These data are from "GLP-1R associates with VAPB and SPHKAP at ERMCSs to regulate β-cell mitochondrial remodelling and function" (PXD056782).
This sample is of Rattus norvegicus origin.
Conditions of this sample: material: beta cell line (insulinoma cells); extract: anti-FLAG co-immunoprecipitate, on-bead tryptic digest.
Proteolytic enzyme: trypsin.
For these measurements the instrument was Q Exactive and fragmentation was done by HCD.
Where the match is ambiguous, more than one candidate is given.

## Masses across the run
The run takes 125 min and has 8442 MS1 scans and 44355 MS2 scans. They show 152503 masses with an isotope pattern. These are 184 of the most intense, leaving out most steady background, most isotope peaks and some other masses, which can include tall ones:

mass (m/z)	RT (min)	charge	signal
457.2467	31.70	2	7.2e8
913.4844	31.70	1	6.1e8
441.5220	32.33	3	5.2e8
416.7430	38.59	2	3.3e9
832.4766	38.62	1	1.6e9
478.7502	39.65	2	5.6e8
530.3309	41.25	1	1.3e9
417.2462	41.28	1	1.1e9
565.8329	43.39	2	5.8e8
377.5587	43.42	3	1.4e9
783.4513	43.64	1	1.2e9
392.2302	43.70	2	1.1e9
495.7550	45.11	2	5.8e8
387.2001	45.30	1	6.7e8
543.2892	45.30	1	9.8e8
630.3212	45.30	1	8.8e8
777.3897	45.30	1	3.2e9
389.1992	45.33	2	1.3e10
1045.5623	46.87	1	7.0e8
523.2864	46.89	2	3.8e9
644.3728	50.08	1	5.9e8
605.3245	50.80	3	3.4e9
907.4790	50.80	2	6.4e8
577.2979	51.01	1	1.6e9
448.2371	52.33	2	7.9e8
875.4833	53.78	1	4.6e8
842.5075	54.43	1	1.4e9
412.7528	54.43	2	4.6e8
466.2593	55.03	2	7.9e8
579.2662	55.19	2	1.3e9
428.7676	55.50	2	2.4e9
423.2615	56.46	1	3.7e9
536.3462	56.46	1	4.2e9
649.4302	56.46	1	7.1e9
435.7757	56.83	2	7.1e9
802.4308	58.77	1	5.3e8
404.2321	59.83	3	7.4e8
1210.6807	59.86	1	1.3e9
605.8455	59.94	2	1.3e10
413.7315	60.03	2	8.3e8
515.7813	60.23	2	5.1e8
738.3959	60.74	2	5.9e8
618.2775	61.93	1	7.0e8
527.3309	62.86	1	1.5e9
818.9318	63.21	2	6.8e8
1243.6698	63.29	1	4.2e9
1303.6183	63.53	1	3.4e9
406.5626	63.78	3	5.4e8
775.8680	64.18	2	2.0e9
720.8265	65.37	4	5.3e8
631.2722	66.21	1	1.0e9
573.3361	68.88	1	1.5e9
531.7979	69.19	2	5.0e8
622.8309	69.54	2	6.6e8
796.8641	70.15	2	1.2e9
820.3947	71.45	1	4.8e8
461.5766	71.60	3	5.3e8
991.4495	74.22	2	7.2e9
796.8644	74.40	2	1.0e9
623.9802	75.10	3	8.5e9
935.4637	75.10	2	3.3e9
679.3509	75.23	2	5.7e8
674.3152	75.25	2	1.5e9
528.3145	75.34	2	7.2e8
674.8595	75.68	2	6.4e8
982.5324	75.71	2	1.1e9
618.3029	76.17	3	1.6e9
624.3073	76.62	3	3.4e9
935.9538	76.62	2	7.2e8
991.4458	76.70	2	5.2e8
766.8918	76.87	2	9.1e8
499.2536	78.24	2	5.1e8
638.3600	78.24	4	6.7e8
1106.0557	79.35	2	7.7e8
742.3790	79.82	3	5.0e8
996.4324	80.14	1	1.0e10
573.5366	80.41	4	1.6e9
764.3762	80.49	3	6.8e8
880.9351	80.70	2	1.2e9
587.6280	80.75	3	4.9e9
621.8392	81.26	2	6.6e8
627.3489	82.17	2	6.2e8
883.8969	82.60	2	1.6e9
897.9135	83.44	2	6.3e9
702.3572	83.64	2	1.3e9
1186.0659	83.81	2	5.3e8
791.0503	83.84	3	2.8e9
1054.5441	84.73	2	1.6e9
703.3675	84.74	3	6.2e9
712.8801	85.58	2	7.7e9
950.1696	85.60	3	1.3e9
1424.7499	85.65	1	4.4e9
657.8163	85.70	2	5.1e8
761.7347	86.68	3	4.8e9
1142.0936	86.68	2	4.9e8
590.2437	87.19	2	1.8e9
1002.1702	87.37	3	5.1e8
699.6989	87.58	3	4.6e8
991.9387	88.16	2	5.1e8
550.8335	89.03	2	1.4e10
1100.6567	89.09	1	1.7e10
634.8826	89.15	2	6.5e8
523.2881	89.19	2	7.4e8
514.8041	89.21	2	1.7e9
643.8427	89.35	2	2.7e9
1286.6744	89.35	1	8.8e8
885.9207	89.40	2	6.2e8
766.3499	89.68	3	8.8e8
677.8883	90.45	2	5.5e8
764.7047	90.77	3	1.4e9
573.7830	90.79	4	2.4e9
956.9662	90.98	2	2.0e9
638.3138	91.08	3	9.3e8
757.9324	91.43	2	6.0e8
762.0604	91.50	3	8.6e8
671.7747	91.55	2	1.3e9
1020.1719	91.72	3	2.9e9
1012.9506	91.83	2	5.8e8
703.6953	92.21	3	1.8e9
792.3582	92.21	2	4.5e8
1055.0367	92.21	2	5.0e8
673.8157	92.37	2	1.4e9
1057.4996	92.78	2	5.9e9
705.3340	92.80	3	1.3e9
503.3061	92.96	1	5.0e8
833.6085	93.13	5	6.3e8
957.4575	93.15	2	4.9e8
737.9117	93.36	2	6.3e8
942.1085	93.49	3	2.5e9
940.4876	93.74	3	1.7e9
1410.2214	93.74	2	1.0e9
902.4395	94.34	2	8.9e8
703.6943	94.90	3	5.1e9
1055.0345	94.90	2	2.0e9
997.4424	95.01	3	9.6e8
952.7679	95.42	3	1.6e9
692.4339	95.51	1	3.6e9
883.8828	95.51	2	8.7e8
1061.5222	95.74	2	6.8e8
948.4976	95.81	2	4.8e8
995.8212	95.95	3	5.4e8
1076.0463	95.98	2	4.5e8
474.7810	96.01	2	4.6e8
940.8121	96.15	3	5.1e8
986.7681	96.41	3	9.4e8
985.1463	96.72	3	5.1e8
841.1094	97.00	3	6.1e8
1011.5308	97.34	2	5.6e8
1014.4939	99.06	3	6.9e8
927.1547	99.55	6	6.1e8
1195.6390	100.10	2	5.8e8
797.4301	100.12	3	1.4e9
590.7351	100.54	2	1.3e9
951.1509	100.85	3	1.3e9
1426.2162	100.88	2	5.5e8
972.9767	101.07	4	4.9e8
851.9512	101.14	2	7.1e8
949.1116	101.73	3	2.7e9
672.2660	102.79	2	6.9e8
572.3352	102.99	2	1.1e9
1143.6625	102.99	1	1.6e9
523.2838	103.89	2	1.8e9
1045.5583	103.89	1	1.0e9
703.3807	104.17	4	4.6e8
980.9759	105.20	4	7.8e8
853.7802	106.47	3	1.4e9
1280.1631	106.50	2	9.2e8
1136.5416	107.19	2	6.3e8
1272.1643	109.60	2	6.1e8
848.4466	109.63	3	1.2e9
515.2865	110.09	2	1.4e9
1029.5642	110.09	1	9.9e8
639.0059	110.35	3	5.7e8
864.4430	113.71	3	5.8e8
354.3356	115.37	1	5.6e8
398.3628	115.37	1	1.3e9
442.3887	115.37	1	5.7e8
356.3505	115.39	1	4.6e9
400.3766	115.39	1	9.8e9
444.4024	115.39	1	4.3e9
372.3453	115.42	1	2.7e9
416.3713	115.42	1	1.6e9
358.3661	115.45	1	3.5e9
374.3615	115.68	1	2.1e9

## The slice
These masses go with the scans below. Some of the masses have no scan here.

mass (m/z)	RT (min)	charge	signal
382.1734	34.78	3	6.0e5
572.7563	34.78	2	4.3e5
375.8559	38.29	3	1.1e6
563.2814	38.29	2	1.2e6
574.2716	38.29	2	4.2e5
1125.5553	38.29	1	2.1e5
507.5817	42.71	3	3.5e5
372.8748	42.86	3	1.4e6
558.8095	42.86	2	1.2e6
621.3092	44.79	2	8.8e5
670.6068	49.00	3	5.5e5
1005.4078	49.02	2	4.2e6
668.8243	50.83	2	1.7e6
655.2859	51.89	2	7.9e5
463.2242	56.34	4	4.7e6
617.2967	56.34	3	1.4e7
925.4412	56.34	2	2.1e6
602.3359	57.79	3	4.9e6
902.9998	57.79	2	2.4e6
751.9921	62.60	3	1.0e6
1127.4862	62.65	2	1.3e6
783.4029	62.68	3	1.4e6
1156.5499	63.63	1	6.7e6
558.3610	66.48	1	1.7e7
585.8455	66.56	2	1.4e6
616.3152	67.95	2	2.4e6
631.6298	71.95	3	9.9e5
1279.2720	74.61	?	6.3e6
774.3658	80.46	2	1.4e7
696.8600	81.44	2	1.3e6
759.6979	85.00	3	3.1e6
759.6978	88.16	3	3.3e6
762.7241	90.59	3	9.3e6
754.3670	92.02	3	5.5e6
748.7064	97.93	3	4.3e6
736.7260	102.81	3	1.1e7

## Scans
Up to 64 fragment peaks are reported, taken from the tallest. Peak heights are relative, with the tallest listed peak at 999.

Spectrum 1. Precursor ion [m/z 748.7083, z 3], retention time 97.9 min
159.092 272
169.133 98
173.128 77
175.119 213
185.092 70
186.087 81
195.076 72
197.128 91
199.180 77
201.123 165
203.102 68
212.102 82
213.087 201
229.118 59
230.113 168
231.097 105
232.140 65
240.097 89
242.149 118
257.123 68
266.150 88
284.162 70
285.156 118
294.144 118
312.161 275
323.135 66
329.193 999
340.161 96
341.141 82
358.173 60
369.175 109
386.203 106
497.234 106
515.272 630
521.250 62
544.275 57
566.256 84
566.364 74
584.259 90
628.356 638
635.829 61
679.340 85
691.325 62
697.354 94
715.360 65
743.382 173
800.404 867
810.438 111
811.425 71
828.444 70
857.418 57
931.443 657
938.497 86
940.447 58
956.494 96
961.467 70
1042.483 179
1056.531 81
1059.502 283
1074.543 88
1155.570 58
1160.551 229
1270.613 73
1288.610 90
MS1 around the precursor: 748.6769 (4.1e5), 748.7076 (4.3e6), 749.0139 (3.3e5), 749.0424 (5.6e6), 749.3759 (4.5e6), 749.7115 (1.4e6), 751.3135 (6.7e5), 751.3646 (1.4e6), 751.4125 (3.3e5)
Peak labels:
175.119 → y1 +R
232.140 → y2 +G
329.193 → y3 +P
515.272 → y4 +W
628.356 → y5 +I
743.382 → y6 +D
800.404 → y7 +G
931.443 → y8 +M
1059.502 → y9 +Q
1160.551 → y10 +T
1288.610 → y11 +Q
231.097 → b2 +ET
715.360 → b7
828.444 → b8 +L
956.494 → b9 +Q
1042.483 → y9-NH3
521.250 → y9-H2O^2+
213.087 → b2-H2O
369.175 → b4-H2O
497.234 → b5-H2O
697.354 → b7-H2O
810.438 → b8-H2O
811.425 → b8-NH3
938.497 → b9-H2O
203.102 → a2
173.128 → internal TV-CO
186.087 → internal GQ
201.123 → internal TV
212.102 → internal QT-H2O
229.118 → internal DI
230.113 → internal QT
242.149 → internal LQ
257.123 → internal QQ
285.156 → internal VGQ
340.161 → internal QQT-H2O
358.173 → internal QQT
386.203 → internal TVGQ
159.092 → immonium W
Best match: ETVGQSLLQQTQMGDIWPGR
Match confidence: near certain
Other candidates: none

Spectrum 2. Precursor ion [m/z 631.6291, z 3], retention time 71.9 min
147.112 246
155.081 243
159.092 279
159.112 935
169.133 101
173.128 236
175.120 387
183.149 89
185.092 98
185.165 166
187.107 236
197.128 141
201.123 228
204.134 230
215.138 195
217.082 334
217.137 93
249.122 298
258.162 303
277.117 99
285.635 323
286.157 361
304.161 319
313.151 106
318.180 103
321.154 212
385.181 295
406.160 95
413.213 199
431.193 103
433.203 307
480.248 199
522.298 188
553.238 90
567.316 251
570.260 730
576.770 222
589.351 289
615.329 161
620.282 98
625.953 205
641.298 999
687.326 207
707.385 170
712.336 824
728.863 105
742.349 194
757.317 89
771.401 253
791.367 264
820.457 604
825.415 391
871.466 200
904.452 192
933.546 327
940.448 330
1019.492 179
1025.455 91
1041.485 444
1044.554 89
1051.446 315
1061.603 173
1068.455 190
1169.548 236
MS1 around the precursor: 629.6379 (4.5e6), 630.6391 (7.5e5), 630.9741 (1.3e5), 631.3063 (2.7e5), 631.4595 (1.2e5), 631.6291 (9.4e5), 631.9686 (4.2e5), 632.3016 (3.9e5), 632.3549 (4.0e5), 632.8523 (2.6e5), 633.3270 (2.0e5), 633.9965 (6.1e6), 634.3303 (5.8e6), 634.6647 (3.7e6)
Peak labels:
175.120 → y1 +R
304.161 → y2 +E
433.203 → y3 +E
570.260 → y4 +H
285.635 → y4^2+
641.298 → y5 +A
321.154 → y5^2+
712.336 → y6 +A
825.415 → y7 +L
413.213 → y7^2+
940.448 → y8 +D
1041.485 → y9 +T
1169.548 → y10 +Q
1068.455 → b8
553.238 → y4-NH3
277.117 → y4-NH3^2+
576.770 → y10-NH3^2+
431.193 → b3-NH3
1051.446 → b8-NH3
625.953 → precursor-NH3^3+
217.082 → internal TD
406.160 → internal FEE
Best match: [Carbamyl]-KFEEFQTDLAAHEER
Match confidence: very likely
Other candidates: none

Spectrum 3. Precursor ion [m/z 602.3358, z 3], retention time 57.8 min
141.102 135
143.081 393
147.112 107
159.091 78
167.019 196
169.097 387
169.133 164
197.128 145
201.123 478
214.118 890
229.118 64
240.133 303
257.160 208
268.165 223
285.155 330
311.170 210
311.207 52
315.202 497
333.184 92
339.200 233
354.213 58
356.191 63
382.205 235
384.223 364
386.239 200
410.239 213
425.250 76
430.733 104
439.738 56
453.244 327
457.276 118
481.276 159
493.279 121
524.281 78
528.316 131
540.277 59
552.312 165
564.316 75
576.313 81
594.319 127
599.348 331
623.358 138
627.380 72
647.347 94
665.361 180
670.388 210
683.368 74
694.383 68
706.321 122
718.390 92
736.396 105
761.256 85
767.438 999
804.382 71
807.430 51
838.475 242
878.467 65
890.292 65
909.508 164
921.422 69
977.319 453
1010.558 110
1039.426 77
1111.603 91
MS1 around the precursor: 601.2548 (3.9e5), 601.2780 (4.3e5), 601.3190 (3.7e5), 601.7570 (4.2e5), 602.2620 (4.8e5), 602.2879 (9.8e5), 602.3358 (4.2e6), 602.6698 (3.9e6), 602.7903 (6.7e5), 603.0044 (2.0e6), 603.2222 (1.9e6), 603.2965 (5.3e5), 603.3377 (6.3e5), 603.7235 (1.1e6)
Peak labels:
147.112 → y1 +K
315.202 → y3 +PA
386.239 → y4 +A
457.276 → y5 +A
528.316 → y6 +A
599.348 → y7 +A
670.388 → y8 +A
767.438 → y9 +P
384.223 → y9^2+
838.475 → y10 +A
909.508 → y11 +A
1010.558 → y12 +T
1111.603 → y13 +T
143.081 → b2 +AA
214.118 → b3 +A
285.155 → b4 +A
382.205 → b5 +P
481.276 → b6 +V
552.312 → b7 +A
694.383 → b9 +AA
201.123 → y2-NH3
878.467 → b11-H2O
257.160 → a4
354.213 → a5
141.102 → internal AP-CO
169.097 → internal AP
169.133 → internal PV-CO
197.128 → internal PV
240.133 → internal AAP
268.165 → internal APV
311.170 → internal AAAP
339.200 → internal AAPV
410.239 → internal PVAAA
453.244 → internal PAAAAA
Best match: AAAAPVAAATTAAPAAAAAPAK
Match confidence: near certain
Other candidates: none

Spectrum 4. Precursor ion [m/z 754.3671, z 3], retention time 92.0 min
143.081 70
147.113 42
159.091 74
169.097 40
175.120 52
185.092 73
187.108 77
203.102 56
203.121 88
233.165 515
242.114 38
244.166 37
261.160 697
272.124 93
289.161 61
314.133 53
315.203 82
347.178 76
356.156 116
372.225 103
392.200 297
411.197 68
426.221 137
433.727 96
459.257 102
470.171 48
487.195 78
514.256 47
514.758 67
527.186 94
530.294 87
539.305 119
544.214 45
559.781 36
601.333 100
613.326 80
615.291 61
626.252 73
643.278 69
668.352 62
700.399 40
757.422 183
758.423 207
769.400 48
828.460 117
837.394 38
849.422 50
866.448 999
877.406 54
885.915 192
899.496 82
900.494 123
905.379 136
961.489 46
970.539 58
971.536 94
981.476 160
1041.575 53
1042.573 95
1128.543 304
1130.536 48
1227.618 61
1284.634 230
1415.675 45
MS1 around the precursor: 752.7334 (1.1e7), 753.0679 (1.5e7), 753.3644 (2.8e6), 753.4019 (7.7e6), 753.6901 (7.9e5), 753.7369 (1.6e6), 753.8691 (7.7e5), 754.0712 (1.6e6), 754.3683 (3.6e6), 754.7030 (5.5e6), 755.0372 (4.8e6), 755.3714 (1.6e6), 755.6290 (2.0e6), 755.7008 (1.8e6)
Peak labels:
175.120 → y1 +R
289.161 → y2 +N
426.221 → y3 +H
539.305 → y4 +I
668.352 → y5 +E
769.400 → y6 +T
866.448 → y7 +P
433.727 → y7^2+
981.476 → y8 +D
1128.543 → y9 +F
1227.618 → y10 +V
1284.634 → y11 +G
1415.675 → y12 +M
837.394 → y15^2+ +SGN
885.915 → y16^2+ +P
261.160 → b2 +FI
392.200 → b3 +M
849.422 → y7-NH3
877.406 → y16-NH3^2+
233.165 → a2
185.092 → internal PS
242.114 → internal PSG
314.133 → internal DPT
356.156 → internal PSGN
487.195 → internal PSGNM
Best match: FIMVPSGNMGVFDPTEIHNR
Match confidence: near certain
Other candidates: none

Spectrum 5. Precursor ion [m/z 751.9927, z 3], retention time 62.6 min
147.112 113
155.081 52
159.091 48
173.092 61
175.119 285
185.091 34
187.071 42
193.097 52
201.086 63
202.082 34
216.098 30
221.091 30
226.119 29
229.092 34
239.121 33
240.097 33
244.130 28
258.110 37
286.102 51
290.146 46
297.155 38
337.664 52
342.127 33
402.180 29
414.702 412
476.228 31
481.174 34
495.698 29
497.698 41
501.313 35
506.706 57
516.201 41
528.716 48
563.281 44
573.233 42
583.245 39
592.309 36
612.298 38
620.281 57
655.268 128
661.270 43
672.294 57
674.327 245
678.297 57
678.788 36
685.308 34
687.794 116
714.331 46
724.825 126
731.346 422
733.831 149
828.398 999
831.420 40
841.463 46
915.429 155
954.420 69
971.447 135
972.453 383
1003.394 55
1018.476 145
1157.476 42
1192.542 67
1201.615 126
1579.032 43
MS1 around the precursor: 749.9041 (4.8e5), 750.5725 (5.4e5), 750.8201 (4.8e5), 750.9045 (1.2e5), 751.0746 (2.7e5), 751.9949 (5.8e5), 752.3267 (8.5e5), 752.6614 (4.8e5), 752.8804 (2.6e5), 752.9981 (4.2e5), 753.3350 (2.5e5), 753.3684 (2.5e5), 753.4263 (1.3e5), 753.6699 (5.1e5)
Peak labels:
175.119 → y1 +R
290.146 → y2 +D
476.228 → y3 +W
674.327 → y5 +PT
337.664 → y5^2+
731.346 → y6 +G
828.398 → y7 +P
414.702 → y7^2+
915.429 → y8 +S
972.453 → y9 +G
1192.542 → y11 +GY
201.086 → b2 +AE
516.201 → b5 +NNS
573.233 → b6 +G
672.294 → b7 +V
714.331 → y6-NH3
655.268 → b7-NH3
173.092 → a2
155.081 → internal PG
185.091 → internal SP
193.097 → internal GY-CO
202.082 → internal NS
221.091 → internal GY
226.119 → internal SGV-H2O
229.092 → internal NN
244.130 → internal SGV
159.091 → immonium W
Best match: AENNSGVESSSGYGSPGPTWDR
Match confidence: near certain
Other candidates: none

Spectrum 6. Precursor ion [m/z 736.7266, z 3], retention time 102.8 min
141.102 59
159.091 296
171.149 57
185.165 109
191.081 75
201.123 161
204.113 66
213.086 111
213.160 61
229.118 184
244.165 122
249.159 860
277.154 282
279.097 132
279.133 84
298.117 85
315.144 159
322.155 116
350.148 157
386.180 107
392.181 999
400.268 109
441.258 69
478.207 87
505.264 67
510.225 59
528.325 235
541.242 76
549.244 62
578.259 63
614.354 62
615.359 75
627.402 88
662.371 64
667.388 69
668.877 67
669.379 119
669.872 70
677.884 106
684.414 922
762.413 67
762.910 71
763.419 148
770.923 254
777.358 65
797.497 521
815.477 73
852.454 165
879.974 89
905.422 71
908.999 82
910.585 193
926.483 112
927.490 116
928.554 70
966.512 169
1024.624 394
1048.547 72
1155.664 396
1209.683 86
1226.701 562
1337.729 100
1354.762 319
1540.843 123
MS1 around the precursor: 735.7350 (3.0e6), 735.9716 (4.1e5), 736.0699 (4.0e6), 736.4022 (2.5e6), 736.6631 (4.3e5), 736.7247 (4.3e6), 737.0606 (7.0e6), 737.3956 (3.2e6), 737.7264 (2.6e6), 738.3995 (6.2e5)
Peak labels:
244.165 → y2 +PK
400.268 → y3 +R
528.325 → y4 +Q
684.414 → y6 +GV
797.497 → y7 +L
910.585 → y8 +L
1024.624 → y9 +N
1155.664 → y10 +M
1226.701 → y11 +A
1354.762 → y12 +Q
677.884 → y12^2+
1540.843 → y13 +W
770.923 → y13^2+
852.454 → y14^2+ +Y
908.999 → y15^2+ +L
966.512 → y16^2+ +D
277.154 → b2 +LY
392.181 → b3 +D
505.264 → b4 +L
667.388 → y6-NH3
1209.683 → y11-NH3
1337.729 → y12-NH3
762.413 → y13-NH3^2+
249.159 → a2
201.123 → internal DL-CO
229.118 → internal DL
279.097 → internal YD
315.144 → internal WQ
322.155 → internal YW-CO
350.148 → internal YW
386.180 → internal WQA
441.258 → internal GVQR
478.207 → internal YWQ
549.244 → internal YWQA
578.259 → internal DLYW
159.091 → immonium W
762.910 → y13-NH3^2+ 13C
Best match: LYDLYWQAMNLLGVQRPK
Match confidence: near certain
Other candidates: none

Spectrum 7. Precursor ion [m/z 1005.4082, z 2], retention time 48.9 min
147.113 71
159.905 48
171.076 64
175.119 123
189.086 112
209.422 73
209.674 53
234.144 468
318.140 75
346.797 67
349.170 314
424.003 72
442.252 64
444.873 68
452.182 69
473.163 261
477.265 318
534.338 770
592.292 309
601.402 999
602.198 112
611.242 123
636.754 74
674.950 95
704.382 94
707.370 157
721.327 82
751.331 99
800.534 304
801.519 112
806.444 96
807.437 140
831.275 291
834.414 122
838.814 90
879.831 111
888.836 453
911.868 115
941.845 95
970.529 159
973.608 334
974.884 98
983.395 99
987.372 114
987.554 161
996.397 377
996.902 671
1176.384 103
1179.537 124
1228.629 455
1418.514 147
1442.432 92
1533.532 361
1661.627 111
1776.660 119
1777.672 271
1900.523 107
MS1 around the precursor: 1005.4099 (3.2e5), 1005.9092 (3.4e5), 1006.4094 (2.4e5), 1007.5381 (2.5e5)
Peak labels:
147.113 → y1 +K
234.144 → y2 +S
349.170 → y3 +D
477.265 → y4 +K
592.292 → y5 +D
721.327 → y6 +E
834.414 → y7 +L
1179.537 → y10 +SEE
189.086 → b2 +TS
473.163 → b4 +FD[Cation:Na]
602.198 → b5 +E
831.275 → b7 +ND
1176.384 → b10 +SEE
1418.514 → b12 +LE
1533.532 → b13 +D
1661.627 → b14 +K
1776.660 → b15 +D
888.836 → b15^2+
171.076 → b2-H2O
318.140 → b3-H2O
879.831 → b15-H2O^2+
996.397 → precursor-H2O^2+
996.902 → precursor-NH3^2+
Best match: TSFDENDSEELEDKDSK plus a sodium ion in place of a proton (+21.982 Da), site not determined
Match confidence: very likely
Other candidates: none

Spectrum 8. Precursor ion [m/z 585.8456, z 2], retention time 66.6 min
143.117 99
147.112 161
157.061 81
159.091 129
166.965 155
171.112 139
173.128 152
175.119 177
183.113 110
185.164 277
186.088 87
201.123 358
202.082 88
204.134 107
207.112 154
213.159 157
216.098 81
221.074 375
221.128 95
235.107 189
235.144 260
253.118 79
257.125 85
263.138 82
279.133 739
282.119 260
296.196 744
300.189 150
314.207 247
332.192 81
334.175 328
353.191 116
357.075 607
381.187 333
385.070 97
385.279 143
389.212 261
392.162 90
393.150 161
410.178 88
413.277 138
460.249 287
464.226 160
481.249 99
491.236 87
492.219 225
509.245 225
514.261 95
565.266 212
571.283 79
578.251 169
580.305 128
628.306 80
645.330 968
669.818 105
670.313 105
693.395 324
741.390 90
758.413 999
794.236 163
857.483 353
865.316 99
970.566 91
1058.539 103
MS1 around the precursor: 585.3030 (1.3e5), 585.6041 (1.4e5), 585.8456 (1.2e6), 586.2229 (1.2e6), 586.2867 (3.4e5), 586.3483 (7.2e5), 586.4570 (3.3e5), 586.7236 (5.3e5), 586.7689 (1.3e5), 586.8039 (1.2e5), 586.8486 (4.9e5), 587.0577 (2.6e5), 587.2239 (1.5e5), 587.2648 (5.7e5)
Peak labels:
147.112 → y1 +K
204.134 → y2 +G
332.192 → y3 +Q
389.212 → y4 +G
460.249 → y5 +A
645.330 → y7 +GQ
758.413 → y8 +I
857.483 → y9 +V
970.566 → y10 +L
201.123 → b2 +LS
314.207 → b3 +L
413.277 → b4 +V
571.283 → y6-NH3
628.306 → y7-NH3
741.390 → y8-NH3
183.113 → b2-H2O
296.196 → b3-H2O
173.128 → a2
385.279 → a4
257.125 → internal GQA
300.189 → internal SLV
Best match: LSLVIGQAGQGK
Match confidence: near certain
Other candidates: none

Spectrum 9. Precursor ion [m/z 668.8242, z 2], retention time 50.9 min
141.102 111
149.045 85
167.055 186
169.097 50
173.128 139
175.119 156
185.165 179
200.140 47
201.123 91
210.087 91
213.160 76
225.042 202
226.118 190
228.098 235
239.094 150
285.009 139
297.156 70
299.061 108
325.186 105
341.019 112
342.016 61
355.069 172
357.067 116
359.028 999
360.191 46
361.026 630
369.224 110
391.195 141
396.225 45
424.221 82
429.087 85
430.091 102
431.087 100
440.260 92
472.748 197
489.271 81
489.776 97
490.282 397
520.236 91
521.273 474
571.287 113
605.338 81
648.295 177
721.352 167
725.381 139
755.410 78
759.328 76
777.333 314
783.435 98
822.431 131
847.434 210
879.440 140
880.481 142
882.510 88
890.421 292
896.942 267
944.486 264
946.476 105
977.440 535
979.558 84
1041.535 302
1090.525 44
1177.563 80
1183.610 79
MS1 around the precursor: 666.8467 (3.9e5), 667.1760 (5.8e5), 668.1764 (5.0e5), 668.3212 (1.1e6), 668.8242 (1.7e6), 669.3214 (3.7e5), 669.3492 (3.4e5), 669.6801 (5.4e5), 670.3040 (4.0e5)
Peak labels:
175.119 → y1 +R
391.195 → y3 +SE
520.236 → y4 +E
648.295 → y5 +Q
777.333 → y6 +E
890.421 → y7 +L
977.440 → y8 +S
1090.525 → y9 +L
1177.563 → y10 +S
759.328 → y6-H2O
228.098 → b3-H2O
Best match: ASSLSLEQESER picked at isotope +1
Match confidence: near certain
Other candidates: none

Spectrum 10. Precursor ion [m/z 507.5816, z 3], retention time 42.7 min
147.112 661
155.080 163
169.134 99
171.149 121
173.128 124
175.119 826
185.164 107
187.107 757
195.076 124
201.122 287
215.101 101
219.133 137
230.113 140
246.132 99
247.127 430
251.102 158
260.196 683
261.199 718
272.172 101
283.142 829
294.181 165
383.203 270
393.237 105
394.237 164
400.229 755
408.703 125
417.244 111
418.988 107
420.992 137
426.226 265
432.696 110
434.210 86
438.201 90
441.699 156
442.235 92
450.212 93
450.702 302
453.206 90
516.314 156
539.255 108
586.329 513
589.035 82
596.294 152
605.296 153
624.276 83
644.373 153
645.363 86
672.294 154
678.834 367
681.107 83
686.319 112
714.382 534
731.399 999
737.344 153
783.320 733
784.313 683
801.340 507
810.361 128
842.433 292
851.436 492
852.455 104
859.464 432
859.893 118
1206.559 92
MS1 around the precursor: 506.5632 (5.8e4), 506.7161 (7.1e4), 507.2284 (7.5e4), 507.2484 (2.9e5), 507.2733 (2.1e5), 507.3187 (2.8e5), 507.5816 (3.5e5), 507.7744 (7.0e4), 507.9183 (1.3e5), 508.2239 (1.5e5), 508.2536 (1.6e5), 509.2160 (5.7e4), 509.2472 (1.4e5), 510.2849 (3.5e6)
Peak labels: none made
Best match: no confident match

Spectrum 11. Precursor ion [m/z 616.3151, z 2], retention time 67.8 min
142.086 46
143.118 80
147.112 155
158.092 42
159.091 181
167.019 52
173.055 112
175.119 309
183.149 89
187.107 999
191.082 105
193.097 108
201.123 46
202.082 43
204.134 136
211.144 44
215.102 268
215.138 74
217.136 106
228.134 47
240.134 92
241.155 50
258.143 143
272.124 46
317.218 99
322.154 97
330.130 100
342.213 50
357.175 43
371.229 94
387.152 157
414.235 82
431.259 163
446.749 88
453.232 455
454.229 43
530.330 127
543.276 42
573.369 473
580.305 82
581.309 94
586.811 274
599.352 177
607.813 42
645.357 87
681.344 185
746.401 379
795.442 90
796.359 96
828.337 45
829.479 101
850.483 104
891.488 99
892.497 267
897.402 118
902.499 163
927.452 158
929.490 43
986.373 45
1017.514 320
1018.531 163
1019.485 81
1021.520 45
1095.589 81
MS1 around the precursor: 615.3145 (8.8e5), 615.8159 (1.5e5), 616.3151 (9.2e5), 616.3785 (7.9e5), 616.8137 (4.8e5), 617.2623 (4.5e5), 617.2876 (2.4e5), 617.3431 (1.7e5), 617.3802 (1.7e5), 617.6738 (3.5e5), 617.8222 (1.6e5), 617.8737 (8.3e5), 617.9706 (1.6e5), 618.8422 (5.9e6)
Peak labels:
147.112 → y1 +K
204.134 → y2 +G
317.218 → y3 +L
431.259 → y4 +N
530.330 → y5 +V
645.357 → y6 +D
746.401 → y7 +T
902.499 → y9 +GV
1017.514 → y10 +D
215.102 → b2 +DV
330.130 → b3 +D
387.152 → b4 +G
414.235 → y4-NH3
897.402 → b9-H2O
187.107 → a2
240.134 → internal GVT-H2O
258.143 → internal GVT
272.124 → internal VDG
Best match: DVDGVTDVNLGK
Match confidence: near certain
Other candidates: none

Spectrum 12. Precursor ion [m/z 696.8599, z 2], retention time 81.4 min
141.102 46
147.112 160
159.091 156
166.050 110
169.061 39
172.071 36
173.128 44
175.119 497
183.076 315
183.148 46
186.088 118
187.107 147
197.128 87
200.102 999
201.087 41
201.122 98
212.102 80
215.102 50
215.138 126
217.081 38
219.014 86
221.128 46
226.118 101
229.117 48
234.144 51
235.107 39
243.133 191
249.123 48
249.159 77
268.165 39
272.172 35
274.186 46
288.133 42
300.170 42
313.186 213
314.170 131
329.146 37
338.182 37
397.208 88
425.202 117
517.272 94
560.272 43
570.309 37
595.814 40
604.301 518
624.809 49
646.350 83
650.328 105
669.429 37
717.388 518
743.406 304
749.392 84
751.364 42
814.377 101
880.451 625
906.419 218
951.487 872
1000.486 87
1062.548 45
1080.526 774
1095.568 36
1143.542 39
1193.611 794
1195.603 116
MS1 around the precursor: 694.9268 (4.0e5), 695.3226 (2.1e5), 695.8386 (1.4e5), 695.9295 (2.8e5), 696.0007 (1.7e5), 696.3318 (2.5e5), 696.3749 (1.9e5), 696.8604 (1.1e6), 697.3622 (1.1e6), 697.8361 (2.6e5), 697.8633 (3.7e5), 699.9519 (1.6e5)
Peak labels:
175.119 → y1 +R
517.272 → y4 +NLD
604.301 → y5 +S
717.388 → y6 +I
880.451 → y7 +Y
951.487 → y8 +A
1080.526 → y9 +E
1193.611 → y10 +L
200.102 → b2 +AQ
313.186 → b3 +L
183.076 → b2-NH3
425.202 → b4-NH3
173.128 → internal IS-CO
201.087 → internal EA
201.122 → internal IS
215.138 → internal LE-CO
229.117 → internal LD
235.107 → internal AY
243.133 → internal LE
314.170 → internal LEA
Best match: AQLEAYISNLDR
Match confidence: near certain
Other candidates: none

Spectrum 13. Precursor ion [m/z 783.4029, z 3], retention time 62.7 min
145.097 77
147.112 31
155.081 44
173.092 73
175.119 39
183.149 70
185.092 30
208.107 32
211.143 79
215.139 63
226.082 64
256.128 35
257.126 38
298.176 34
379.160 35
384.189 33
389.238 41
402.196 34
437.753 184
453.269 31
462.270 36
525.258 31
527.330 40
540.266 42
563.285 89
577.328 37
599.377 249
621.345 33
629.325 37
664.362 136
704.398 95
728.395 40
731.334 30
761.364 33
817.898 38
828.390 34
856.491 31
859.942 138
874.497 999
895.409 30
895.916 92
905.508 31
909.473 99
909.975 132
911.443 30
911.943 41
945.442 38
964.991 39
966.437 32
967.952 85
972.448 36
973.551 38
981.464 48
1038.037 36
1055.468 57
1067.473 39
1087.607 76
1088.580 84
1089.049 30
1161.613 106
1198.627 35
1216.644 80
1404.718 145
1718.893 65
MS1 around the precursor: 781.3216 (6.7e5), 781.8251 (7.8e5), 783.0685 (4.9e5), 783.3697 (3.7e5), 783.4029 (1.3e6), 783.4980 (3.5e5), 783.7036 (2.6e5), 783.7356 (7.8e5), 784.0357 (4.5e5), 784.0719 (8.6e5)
Peak labels:
147.112 → y1 +K
577.328 → y5
664.362 → y6 +S
874.497 → y8 +PL
437.753 → y8^2+
1087.607 → y10 +NV
1216.644 → y11 +E
1404.718 → y13 +GM
1718.893 → y16 +SNL
859.942 → y16^2+
909.473 → y17^2+ +V
173.092 → b2 +AT
402.196 → b5 +TGA
629.325 → b7 +QV
856.491 → y8-H2O
1198.627 → y11-H2O
964.991 → y18-NH3^2+
155.081 → b2-H2O
256.128 → b3-H2O
384.189 → b5-H2O
145.097 → a2
183.149 → internal PL-CO
211.143 → internal PL
257.126 → internal GAQ
298.176 → internal PLS
909.975 → y17^2+ 13C
Best match: ATTGAQVSNLGMENVPLSSTNKK picked at isotope +1
Match confidence: near certain
Other candidates: none

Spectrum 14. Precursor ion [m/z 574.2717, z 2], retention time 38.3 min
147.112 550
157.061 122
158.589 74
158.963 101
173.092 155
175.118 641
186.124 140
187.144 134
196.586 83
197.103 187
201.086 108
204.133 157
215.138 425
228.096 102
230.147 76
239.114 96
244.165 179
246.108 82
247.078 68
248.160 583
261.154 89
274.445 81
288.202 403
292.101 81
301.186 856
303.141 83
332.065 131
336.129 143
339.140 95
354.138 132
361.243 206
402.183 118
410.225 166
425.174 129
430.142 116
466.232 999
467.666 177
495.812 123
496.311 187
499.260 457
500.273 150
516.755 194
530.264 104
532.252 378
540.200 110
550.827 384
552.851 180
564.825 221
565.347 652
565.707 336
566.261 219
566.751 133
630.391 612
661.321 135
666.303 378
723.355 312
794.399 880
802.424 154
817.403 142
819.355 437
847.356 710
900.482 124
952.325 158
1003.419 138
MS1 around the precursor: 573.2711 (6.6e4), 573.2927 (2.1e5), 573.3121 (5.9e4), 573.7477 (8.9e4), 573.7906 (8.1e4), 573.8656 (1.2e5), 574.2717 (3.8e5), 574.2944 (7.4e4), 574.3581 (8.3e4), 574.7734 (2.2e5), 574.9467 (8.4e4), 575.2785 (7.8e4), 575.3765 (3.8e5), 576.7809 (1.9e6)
Peak labels:
147.112 → y1 +K
204.133 → y2 +G
301.186 → y3 +P
723.355 → y7
794.399 → y8 +A
466.232 → y9^2+ +H
516.755 → y10^2+ +T
354.138 → b3 +DTH
425.174 → b4 +A
847.356 → b8
186.124 → y2-H2O
336.129 → b3-H2O
819.355 → a8
Best match: DTHADTALPGK, carrying a sodium ion in place of a proton (+21.982 Da) at an undetermined site
Match confidence: very likely
Other candidates: none

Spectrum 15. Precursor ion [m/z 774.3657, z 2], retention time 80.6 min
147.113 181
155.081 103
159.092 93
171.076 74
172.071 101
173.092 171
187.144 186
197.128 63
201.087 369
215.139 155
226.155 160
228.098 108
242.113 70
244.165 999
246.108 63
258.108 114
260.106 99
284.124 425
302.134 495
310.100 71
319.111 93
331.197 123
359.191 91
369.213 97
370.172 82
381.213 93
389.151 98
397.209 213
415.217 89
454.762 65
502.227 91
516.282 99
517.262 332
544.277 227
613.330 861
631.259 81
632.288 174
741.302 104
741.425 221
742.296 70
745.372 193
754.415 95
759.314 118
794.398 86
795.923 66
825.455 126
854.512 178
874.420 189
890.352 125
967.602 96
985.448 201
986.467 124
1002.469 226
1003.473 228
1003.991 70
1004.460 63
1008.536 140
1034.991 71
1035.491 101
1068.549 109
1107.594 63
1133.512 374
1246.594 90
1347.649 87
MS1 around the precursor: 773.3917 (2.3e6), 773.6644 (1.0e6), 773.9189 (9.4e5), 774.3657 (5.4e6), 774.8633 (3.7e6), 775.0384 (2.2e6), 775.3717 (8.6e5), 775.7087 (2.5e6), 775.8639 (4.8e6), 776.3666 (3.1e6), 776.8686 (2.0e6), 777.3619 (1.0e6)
Peak labels:
147.113 → y1 +K
244.165 → y2 +P
359.191 → y3 +D
517.262 → y5 +GT
632.288 → y6 +D
745.372 → y7 +L
874.420 → y8 +E
1002.469 → y9 +Q
1133.512 → y10 +M
1246.594 → y11 +L
1347.649 → y12 +T
201.087 → b2 +AE
302.134 → b3 +T
415.217 → b4 +L
226.155 → y2-H2O
985.448 → y9-NH3
284.124 → b3-H2O
397.209 → b4-H2O
173.092 → a2
187.144 → internal TL-CO
197.128 → internal TL-H2O
215.139 → internal TL
258.108 → internal QE
260.106 → internal MQ
389.151 → internal MQE
1003.473 → y9 13C
Best match: AETLMQELDGTDPK
Match confidence: near certain
Other candidates: none

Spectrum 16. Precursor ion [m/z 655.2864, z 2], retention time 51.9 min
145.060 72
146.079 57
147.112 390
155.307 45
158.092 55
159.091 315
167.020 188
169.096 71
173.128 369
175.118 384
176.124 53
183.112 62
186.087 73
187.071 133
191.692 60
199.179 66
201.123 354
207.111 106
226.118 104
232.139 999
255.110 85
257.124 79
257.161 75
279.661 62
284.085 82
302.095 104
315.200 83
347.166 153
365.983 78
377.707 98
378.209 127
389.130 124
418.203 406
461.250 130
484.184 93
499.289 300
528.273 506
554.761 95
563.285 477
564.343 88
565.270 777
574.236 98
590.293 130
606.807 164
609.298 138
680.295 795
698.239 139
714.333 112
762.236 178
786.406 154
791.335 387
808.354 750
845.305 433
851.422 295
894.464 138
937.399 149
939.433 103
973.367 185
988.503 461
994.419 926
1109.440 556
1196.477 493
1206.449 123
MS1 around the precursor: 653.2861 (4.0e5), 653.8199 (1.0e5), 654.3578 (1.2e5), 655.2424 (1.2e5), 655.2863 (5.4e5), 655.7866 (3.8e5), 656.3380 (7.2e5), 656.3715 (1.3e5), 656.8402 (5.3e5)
Peak labels:
175.118 → y1 +R
232.139 → y2 +G
347.166 → y3 +D
418.203 → y4 +A
565.270 → y5 +F
680.295 → y6 +D
808.354 → y7 +Q
937.399 → y8 +E
994.419 → y9 +G
1109.440 → y10 +D
1196.477 → y11 +S
201.123 → b2 +LS
158.092 → y1-NH3
791.335 → y7-NH3
183.112 → b2-H2O
173.128 → a2
187.071 → internal GE
284.085 → internal DGE-H2O
302.095 → internal DGE
389.130 → internal SDGE
176.124 → y1 13C
Best match: LSDGEQDFADGR
Match confidence: near certain
Other candidates: none

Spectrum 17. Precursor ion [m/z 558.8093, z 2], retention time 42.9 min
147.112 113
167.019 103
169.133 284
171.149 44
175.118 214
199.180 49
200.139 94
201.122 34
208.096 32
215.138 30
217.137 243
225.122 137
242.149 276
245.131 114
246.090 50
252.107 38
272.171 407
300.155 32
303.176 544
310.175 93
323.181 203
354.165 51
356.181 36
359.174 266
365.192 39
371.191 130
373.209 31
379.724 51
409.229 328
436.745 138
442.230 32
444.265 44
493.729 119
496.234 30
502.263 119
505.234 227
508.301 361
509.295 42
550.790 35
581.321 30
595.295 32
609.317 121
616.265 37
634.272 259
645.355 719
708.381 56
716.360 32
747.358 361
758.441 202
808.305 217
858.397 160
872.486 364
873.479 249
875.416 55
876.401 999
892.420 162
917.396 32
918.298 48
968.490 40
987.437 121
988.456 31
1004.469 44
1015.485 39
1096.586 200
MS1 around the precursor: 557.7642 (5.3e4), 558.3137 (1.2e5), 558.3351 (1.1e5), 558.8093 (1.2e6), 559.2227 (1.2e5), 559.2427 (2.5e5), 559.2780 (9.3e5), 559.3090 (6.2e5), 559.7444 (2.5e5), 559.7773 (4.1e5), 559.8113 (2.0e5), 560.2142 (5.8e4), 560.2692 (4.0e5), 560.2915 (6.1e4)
Peak labels:
175.118 → y1 +R
272.171 → y2 +P
409.229 → y3 +H
508.301 → y4 +V
645.355 → y5 +H
323.181 → y5^2+
758.441 → y6 +I
379.724 → y6^2+
872.486 → y7 +N
436.745 → y7^2+
502.263 → y8^2+ +M
245.131 → b2 +LM
359.174 → b3 +N
609.317 → b5 +IH
708.381 → b6 +V
217.137 → a2
581.321 → a5
365.192 → internal NIH
496.234 → internal MNIH
Best match: LMNIHVHPR
Match confidence: near certain
Other candidates: none

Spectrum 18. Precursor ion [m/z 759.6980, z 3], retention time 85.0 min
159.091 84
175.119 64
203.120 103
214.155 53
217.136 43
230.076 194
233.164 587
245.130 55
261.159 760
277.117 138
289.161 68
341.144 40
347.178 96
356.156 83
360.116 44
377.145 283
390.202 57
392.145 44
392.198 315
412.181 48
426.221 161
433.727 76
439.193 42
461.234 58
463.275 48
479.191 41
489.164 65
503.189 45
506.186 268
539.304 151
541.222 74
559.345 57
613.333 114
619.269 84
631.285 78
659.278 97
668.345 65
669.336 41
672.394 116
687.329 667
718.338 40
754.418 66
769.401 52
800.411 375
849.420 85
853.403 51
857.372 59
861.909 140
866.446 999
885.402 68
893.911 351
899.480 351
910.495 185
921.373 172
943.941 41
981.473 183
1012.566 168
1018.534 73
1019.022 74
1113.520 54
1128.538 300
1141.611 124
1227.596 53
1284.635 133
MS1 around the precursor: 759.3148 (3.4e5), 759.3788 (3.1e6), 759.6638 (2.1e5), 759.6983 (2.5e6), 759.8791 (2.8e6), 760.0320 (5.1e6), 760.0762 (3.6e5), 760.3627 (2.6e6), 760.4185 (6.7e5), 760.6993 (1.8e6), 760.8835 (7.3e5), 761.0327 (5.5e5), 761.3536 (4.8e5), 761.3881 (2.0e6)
Against scan 4, this peptide measures about 15.99 Da heavier. Recurring here: scan 4's y5, y6, y7, y7^2+, y8, y9, y10 and y11. Shifted by that mass, divided by the ion's charge: that scan's y16^2+ to 893.911.
Peak labels:
175.119 → y1 +R
289.161 → y2 +N
426.221 → y3 +H
539.304 → y4 +I
668.345 → y5 +E
769.401 → y6 +T
866.446 → y7 +P
433.727 → y7^2+
981.473 → y8 +D
1128.538 → y9 +F
1227.596 → y10 +V
1284.635 → y11 +G
893.911 → y16^2+
261.159 → b2 +FI
392.198 → b3 +M
849.420 → y7-NH3
861.909 → y16-CH4SO^2+
885.402 → y16-NH3^2+
233.164 → a2
217.136 → internal IM-CO
245.130 → internal IM
356.156 → internal PSGN
503.189 → internal PSGNM[Oxidation]
Best match: FIMVPSGNM[Oxidation]GVFDPTEIHNR
Match confidence: near certain
Other candidates: none

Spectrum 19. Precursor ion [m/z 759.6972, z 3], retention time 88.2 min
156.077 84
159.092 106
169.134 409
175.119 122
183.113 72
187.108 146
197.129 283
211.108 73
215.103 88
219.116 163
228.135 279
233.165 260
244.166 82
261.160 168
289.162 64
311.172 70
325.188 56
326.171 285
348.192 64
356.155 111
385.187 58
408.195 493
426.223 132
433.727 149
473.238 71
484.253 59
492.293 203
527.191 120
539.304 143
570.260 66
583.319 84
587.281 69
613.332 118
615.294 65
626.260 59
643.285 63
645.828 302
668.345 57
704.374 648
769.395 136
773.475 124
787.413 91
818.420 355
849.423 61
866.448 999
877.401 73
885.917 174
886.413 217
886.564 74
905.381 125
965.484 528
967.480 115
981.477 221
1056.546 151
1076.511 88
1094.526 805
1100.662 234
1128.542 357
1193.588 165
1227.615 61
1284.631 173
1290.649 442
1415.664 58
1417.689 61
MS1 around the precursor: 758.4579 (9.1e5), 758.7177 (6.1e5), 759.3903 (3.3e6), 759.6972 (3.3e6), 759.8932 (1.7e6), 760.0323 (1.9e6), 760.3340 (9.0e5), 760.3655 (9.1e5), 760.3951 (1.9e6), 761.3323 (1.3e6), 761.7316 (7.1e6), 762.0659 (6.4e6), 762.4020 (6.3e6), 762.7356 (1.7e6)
Same precursor as scan 18, but 3 min later. A modification may sit on another residue here, which would move the fragments between the two sites. The peaks in common include scan 18's y5, y6, y7, y7^2+, y8, y9, y10 and y11.
Peak labels:
175.119 → y1 +R
289.162 → y2 +N
426.223 → y3 +H
539.304 → y4 +I
668.345 → y5 +E
769.395 → y6 +T
866.448 → y7 +P
433.727 → y7^2+
981.477 → y8 +D
1128.542 → y9 +F
1227.615 → y10 +V
1284.631 → y11 +G
1415.664 → y12 +M
885.917 → y16^2+
261.160 → b2 +FI
408.195 → b3 +M[Oxidation]
849.423 → y7-NH3
877.401 → y16-NH3^2+
233.165 → a2
356.155 → internal PSGN
886.413 → y16^2+ 13C
Best match: FIM[Oxidation]VPSGNMGVFDPTEIHNR
Match confidence: near certain
Other candidates: none

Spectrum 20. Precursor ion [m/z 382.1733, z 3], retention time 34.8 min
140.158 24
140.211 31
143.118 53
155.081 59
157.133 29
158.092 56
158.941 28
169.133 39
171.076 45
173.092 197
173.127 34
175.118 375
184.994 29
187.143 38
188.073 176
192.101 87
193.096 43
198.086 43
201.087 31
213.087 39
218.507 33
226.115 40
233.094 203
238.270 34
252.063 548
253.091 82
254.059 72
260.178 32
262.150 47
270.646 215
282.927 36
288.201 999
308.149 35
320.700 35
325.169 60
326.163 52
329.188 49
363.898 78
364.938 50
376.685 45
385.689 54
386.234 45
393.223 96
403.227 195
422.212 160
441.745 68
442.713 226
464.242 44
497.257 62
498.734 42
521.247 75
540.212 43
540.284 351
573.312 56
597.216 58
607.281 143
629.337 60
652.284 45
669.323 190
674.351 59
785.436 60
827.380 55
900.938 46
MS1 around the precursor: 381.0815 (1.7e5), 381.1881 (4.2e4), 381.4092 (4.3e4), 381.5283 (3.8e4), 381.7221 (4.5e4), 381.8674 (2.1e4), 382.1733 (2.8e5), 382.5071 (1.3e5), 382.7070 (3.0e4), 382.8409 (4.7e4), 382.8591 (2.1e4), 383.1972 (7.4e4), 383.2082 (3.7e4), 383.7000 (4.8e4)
Peak labels:
175.118 → y1 +R
288.201 → y2 +L
403.227 → y3 +D
540.284 → y4 +H
270.646 → y4^2+
669.323 → y5 +E
385.689 → y6^2+ +T
827.380 → y7 +G
442.713 → y8^2+ +G
158.092 → y1-NH3
326.163 → y5-H2O^2+
376.685 → y6-H2O^2+
233.094 → a2
253.091 → internal HD
Best match: MEGGTEHDLR
Match confidence: near certain
Other candidates: none

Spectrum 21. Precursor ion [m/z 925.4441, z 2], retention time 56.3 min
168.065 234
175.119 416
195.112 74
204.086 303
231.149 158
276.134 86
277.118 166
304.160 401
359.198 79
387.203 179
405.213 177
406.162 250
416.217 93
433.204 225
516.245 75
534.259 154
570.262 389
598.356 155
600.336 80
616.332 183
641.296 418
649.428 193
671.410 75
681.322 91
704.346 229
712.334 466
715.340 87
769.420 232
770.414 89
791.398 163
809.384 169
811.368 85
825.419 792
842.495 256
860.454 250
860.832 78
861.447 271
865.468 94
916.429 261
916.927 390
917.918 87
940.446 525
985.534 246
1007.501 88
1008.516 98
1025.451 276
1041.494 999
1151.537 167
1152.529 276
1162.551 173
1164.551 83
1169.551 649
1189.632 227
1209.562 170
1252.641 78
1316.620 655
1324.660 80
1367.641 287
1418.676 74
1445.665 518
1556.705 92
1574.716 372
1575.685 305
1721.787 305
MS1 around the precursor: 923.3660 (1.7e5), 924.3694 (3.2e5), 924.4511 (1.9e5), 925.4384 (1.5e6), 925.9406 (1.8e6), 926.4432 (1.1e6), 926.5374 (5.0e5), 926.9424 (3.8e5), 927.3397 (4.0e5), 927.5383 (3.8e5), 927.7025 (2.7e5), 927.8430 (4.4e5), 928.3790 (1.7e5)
Compared with scan 2, this peptide measures about 42.99 Da lighter. The peaks in common include scan 2's y3, y4, y5, y6, y7, y8, y9 and y10. Moved by the same mass: scan 2's b8 to 1025.451.
Peak labels:
175.119 → y1 +R
304.160 → y2 +E
433.204 → y3 +E
570.262 → y4 +H
641.296 → y5 +A
712.334 → y6 +A
825.419 → y7 +L
940.446 → y8 +D
1041.494 → y9 +T
1169.551 → y10 +Q
1316.620 → y11 +F
1445.665 → y12 +E
1574.716 → y13 +E
1721.787 → y14 +F
405.213 → b3 +KFE
534.259 → b4 +E
681.322 → b5 +F
809.384 → b6 +Q
1025.451 → b8 +TD
1151.537 → y10-H2O
1152.529 → y10-NH3
1556.705 → y13-H2O
387.203 → b3-H2O
516.245 → b4-H2O
916.429 → precursor-H2O^2+
916.927 → precursor-NH3^2+
276.134 → internal FQ
277.118 → internal FE
406.162 → internal FEE
Best match: KFEEFQTDLAAHEER
Match confidence: near certain
Other candidates: none

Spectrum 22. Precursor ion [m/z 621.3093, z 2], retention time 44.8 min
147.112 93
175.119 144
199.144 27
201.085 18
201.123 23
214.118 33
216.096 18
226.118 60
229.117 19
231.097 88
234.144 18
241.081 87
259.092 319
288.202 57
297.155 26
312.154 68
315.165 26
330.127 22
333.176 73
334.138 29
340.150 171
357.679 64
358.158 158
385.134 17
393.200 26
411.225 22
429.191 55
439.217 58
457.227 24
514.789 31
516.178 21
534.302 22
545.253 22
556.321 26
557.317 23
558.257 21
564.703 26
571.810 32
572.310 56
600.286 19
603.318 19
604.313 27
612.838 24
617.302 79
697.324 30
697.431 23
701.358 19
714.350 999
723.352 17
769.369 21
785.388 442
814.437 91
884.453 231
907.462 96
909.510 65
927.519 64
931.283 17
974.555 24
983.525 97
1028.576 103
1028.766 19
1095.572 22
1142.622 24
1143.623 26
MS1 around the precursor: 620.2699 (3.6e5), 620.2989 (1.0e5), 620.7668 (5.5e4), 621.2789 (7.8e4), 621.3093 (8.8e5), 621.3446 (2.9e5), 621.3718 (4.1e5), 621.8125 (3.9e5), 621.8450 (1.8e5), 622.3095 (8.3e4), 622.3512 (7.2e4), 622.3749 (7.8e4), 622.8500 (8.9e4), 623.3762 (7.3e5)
Peak labels:
175.119 → y1 +R
617.302 → y7
714.350 → y8 +P
357.679 → y8^2+
785.388 → y9 +A
393.200 → y9^2+
884.453 → y10 +V
983.525 → y11 +V
259.092 → b2 +EE
358.158 → b3 +V
457.227 → b4 +V
697.324 → y8-NH3
241.081 → b2-H2O
340.150 → b3-H2O
439.217 → b4-H2O
231.097 → a2
199.144 → internal VV
201.085 → internal AE
201.123 → internal EV-CO
226.118 → internal APG
229.117 → internal EV
Best match: EEVVAPGGAGAER
Match confidence: near certain
Other candidates: none
Looks chimeric with: VNTLIRPDGEK, 2+, precursor 621.35. Ions: y1 147.112, b2 214.118, b3 315.165, y3 333.176, y5 545.253, b6 697.431, y6 701.358, y7 814.437, b8 909.510, y8 927.519, y9 1028.576, b10 1095.572

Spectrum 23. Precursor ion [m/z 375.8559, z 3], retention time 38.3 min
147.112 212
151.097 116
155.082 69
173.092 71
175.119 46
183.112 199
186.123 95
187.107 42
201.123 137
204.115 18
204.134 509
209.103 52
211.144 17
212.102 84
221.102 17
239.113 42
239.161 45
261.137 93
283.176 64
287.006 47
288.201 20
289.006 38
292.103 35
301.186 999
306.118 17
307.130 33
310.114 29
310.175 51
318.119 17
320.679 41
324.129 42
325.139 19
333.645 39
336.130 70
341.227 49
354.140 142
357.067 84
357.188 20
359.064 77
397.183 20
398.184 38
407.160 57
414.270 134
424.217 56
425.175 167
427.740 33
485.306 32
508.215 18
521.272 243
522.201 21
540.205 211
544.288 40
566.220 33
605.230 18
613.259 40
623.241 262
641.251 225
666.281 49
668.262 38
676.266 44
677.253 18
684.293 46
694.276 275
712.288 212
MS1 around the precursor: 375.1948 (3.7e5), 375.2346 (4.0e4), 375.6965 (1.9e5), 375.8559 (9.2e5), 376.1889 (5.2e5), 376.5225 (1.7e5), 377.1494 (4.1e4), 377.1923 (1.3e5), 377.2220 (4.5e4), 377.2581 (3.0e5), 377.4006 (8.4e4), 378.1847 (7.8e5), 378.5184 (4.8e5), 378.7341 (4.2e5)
Relative to scan 14, this peptide measures about 21.98 Da lighter. Shared peaks include that scan's b3, b4, y1, y2 and y3.
Peak labels:
147.112 → y1 +K
204.134 → y2 +G
301.186 → y3 +P
151.097 → y3^2+
414.270 → y4 +L
485.306 → y5 +A
354.140 → b3 +DTH
425.175 → b4 +A
540.205 → b5 +D
641.251 → b6 +T
712.288 → b7 +A
186.123 → y2-H2O
187.107 → y2-NH3
283.176 → y3-H2O
336.130 → b3-H2O
623.241 → b6-H2O
694.276 → b7-H2O
397.183 → a4
613.259 → a6
684.293 → a7
155.082 → internal PG
173.092 → internal TA
209.103 → internal HA
211.144 → internal LP
221.102 → internal TH-H2O
239.113 → internal TH
324.129 → internal HAD
Best match: DTHADTALPGK
Match confidence: near certain
Other candidates: none

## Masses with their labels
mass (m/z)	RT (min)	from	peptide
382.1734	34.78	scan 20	MEGGTEHDLR
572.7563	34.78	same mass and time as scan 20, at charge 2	MEGGTEHDLR
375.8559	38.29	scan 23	DTHADTALPGK
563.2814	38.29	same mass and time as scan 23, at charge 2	DTHADTALPGK
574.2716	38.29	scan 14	DTHADTALPGK plus a sodium ion in place of a proton (+21.982 Da), site not determined
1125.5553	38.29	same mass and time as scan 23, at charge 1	DTHADTALPGK
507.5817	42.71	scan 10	unknown
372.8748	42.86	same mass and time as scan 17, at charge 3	LMNIHVHPR
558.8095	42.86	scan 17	LMNIHVHPR
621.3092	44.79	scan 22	EEVVAPGGAGAER
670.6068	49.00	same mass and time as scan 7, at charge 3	TSFDENDSEELEDKDSK with a sodium ion in place of a proton (+21.982 Da) (unlocalised)
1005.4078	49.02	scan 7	TSFDENDSEELEDKDSK, carrying a sodium ion in place of a proton (+21.982 Da) at an undetermined site
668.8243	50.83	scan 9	ASSLSLEQESER picked at isotope +1
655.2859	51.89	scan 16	LSDGEQDFADGR
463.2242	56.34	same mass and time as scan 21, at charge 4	KFEEFQTDLAAHEER
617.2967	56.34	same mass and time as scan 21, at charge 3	KFEEFQTDLAAHEER
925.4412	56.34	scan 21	KFEEFQTDLAAHEER
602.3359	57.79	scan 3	AAAAPVAAATTAAPAAAAAPAK
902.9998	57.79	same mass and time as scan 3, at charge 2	AAAAPVAAATTAAPAAAAAPAK
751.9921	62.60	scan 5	AENNSGVESSSGYGSPGPTWDR
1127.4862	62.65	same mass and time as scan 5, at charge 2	AENNSGVESSSGYGSPGPTWDR
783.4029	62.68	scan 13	ATTGAQVSNLGMENVPLSSTNKK picked at isotope +1
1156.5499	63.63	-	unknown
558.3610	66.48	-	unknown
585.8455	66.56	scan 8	LSLVIGQAGQGK
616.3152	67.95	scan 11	DVDGVTDVNLGK
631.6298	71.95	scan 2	[Carbamyl]-KFEEFQTDLAAHEER
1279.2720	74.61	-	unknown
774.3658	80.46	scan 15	AETLMQELDGTDPK
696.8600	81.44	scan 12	AQLEAYISNLDR
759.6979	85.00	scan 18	FIMVPSGNM[Oxidation]GVFDPTEIHNR
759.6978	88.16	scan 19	FIM[Oxidation]VPSGNMGVFDPTEIHNR
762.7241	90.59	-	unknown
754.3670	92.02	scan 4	FIMVPSGNMGVFDPTEIHNR
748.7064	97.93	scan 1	ETVGQSLLQQTQMGDIWPGR
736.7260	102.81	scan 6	LYDLYWQAMNLLGVQRPK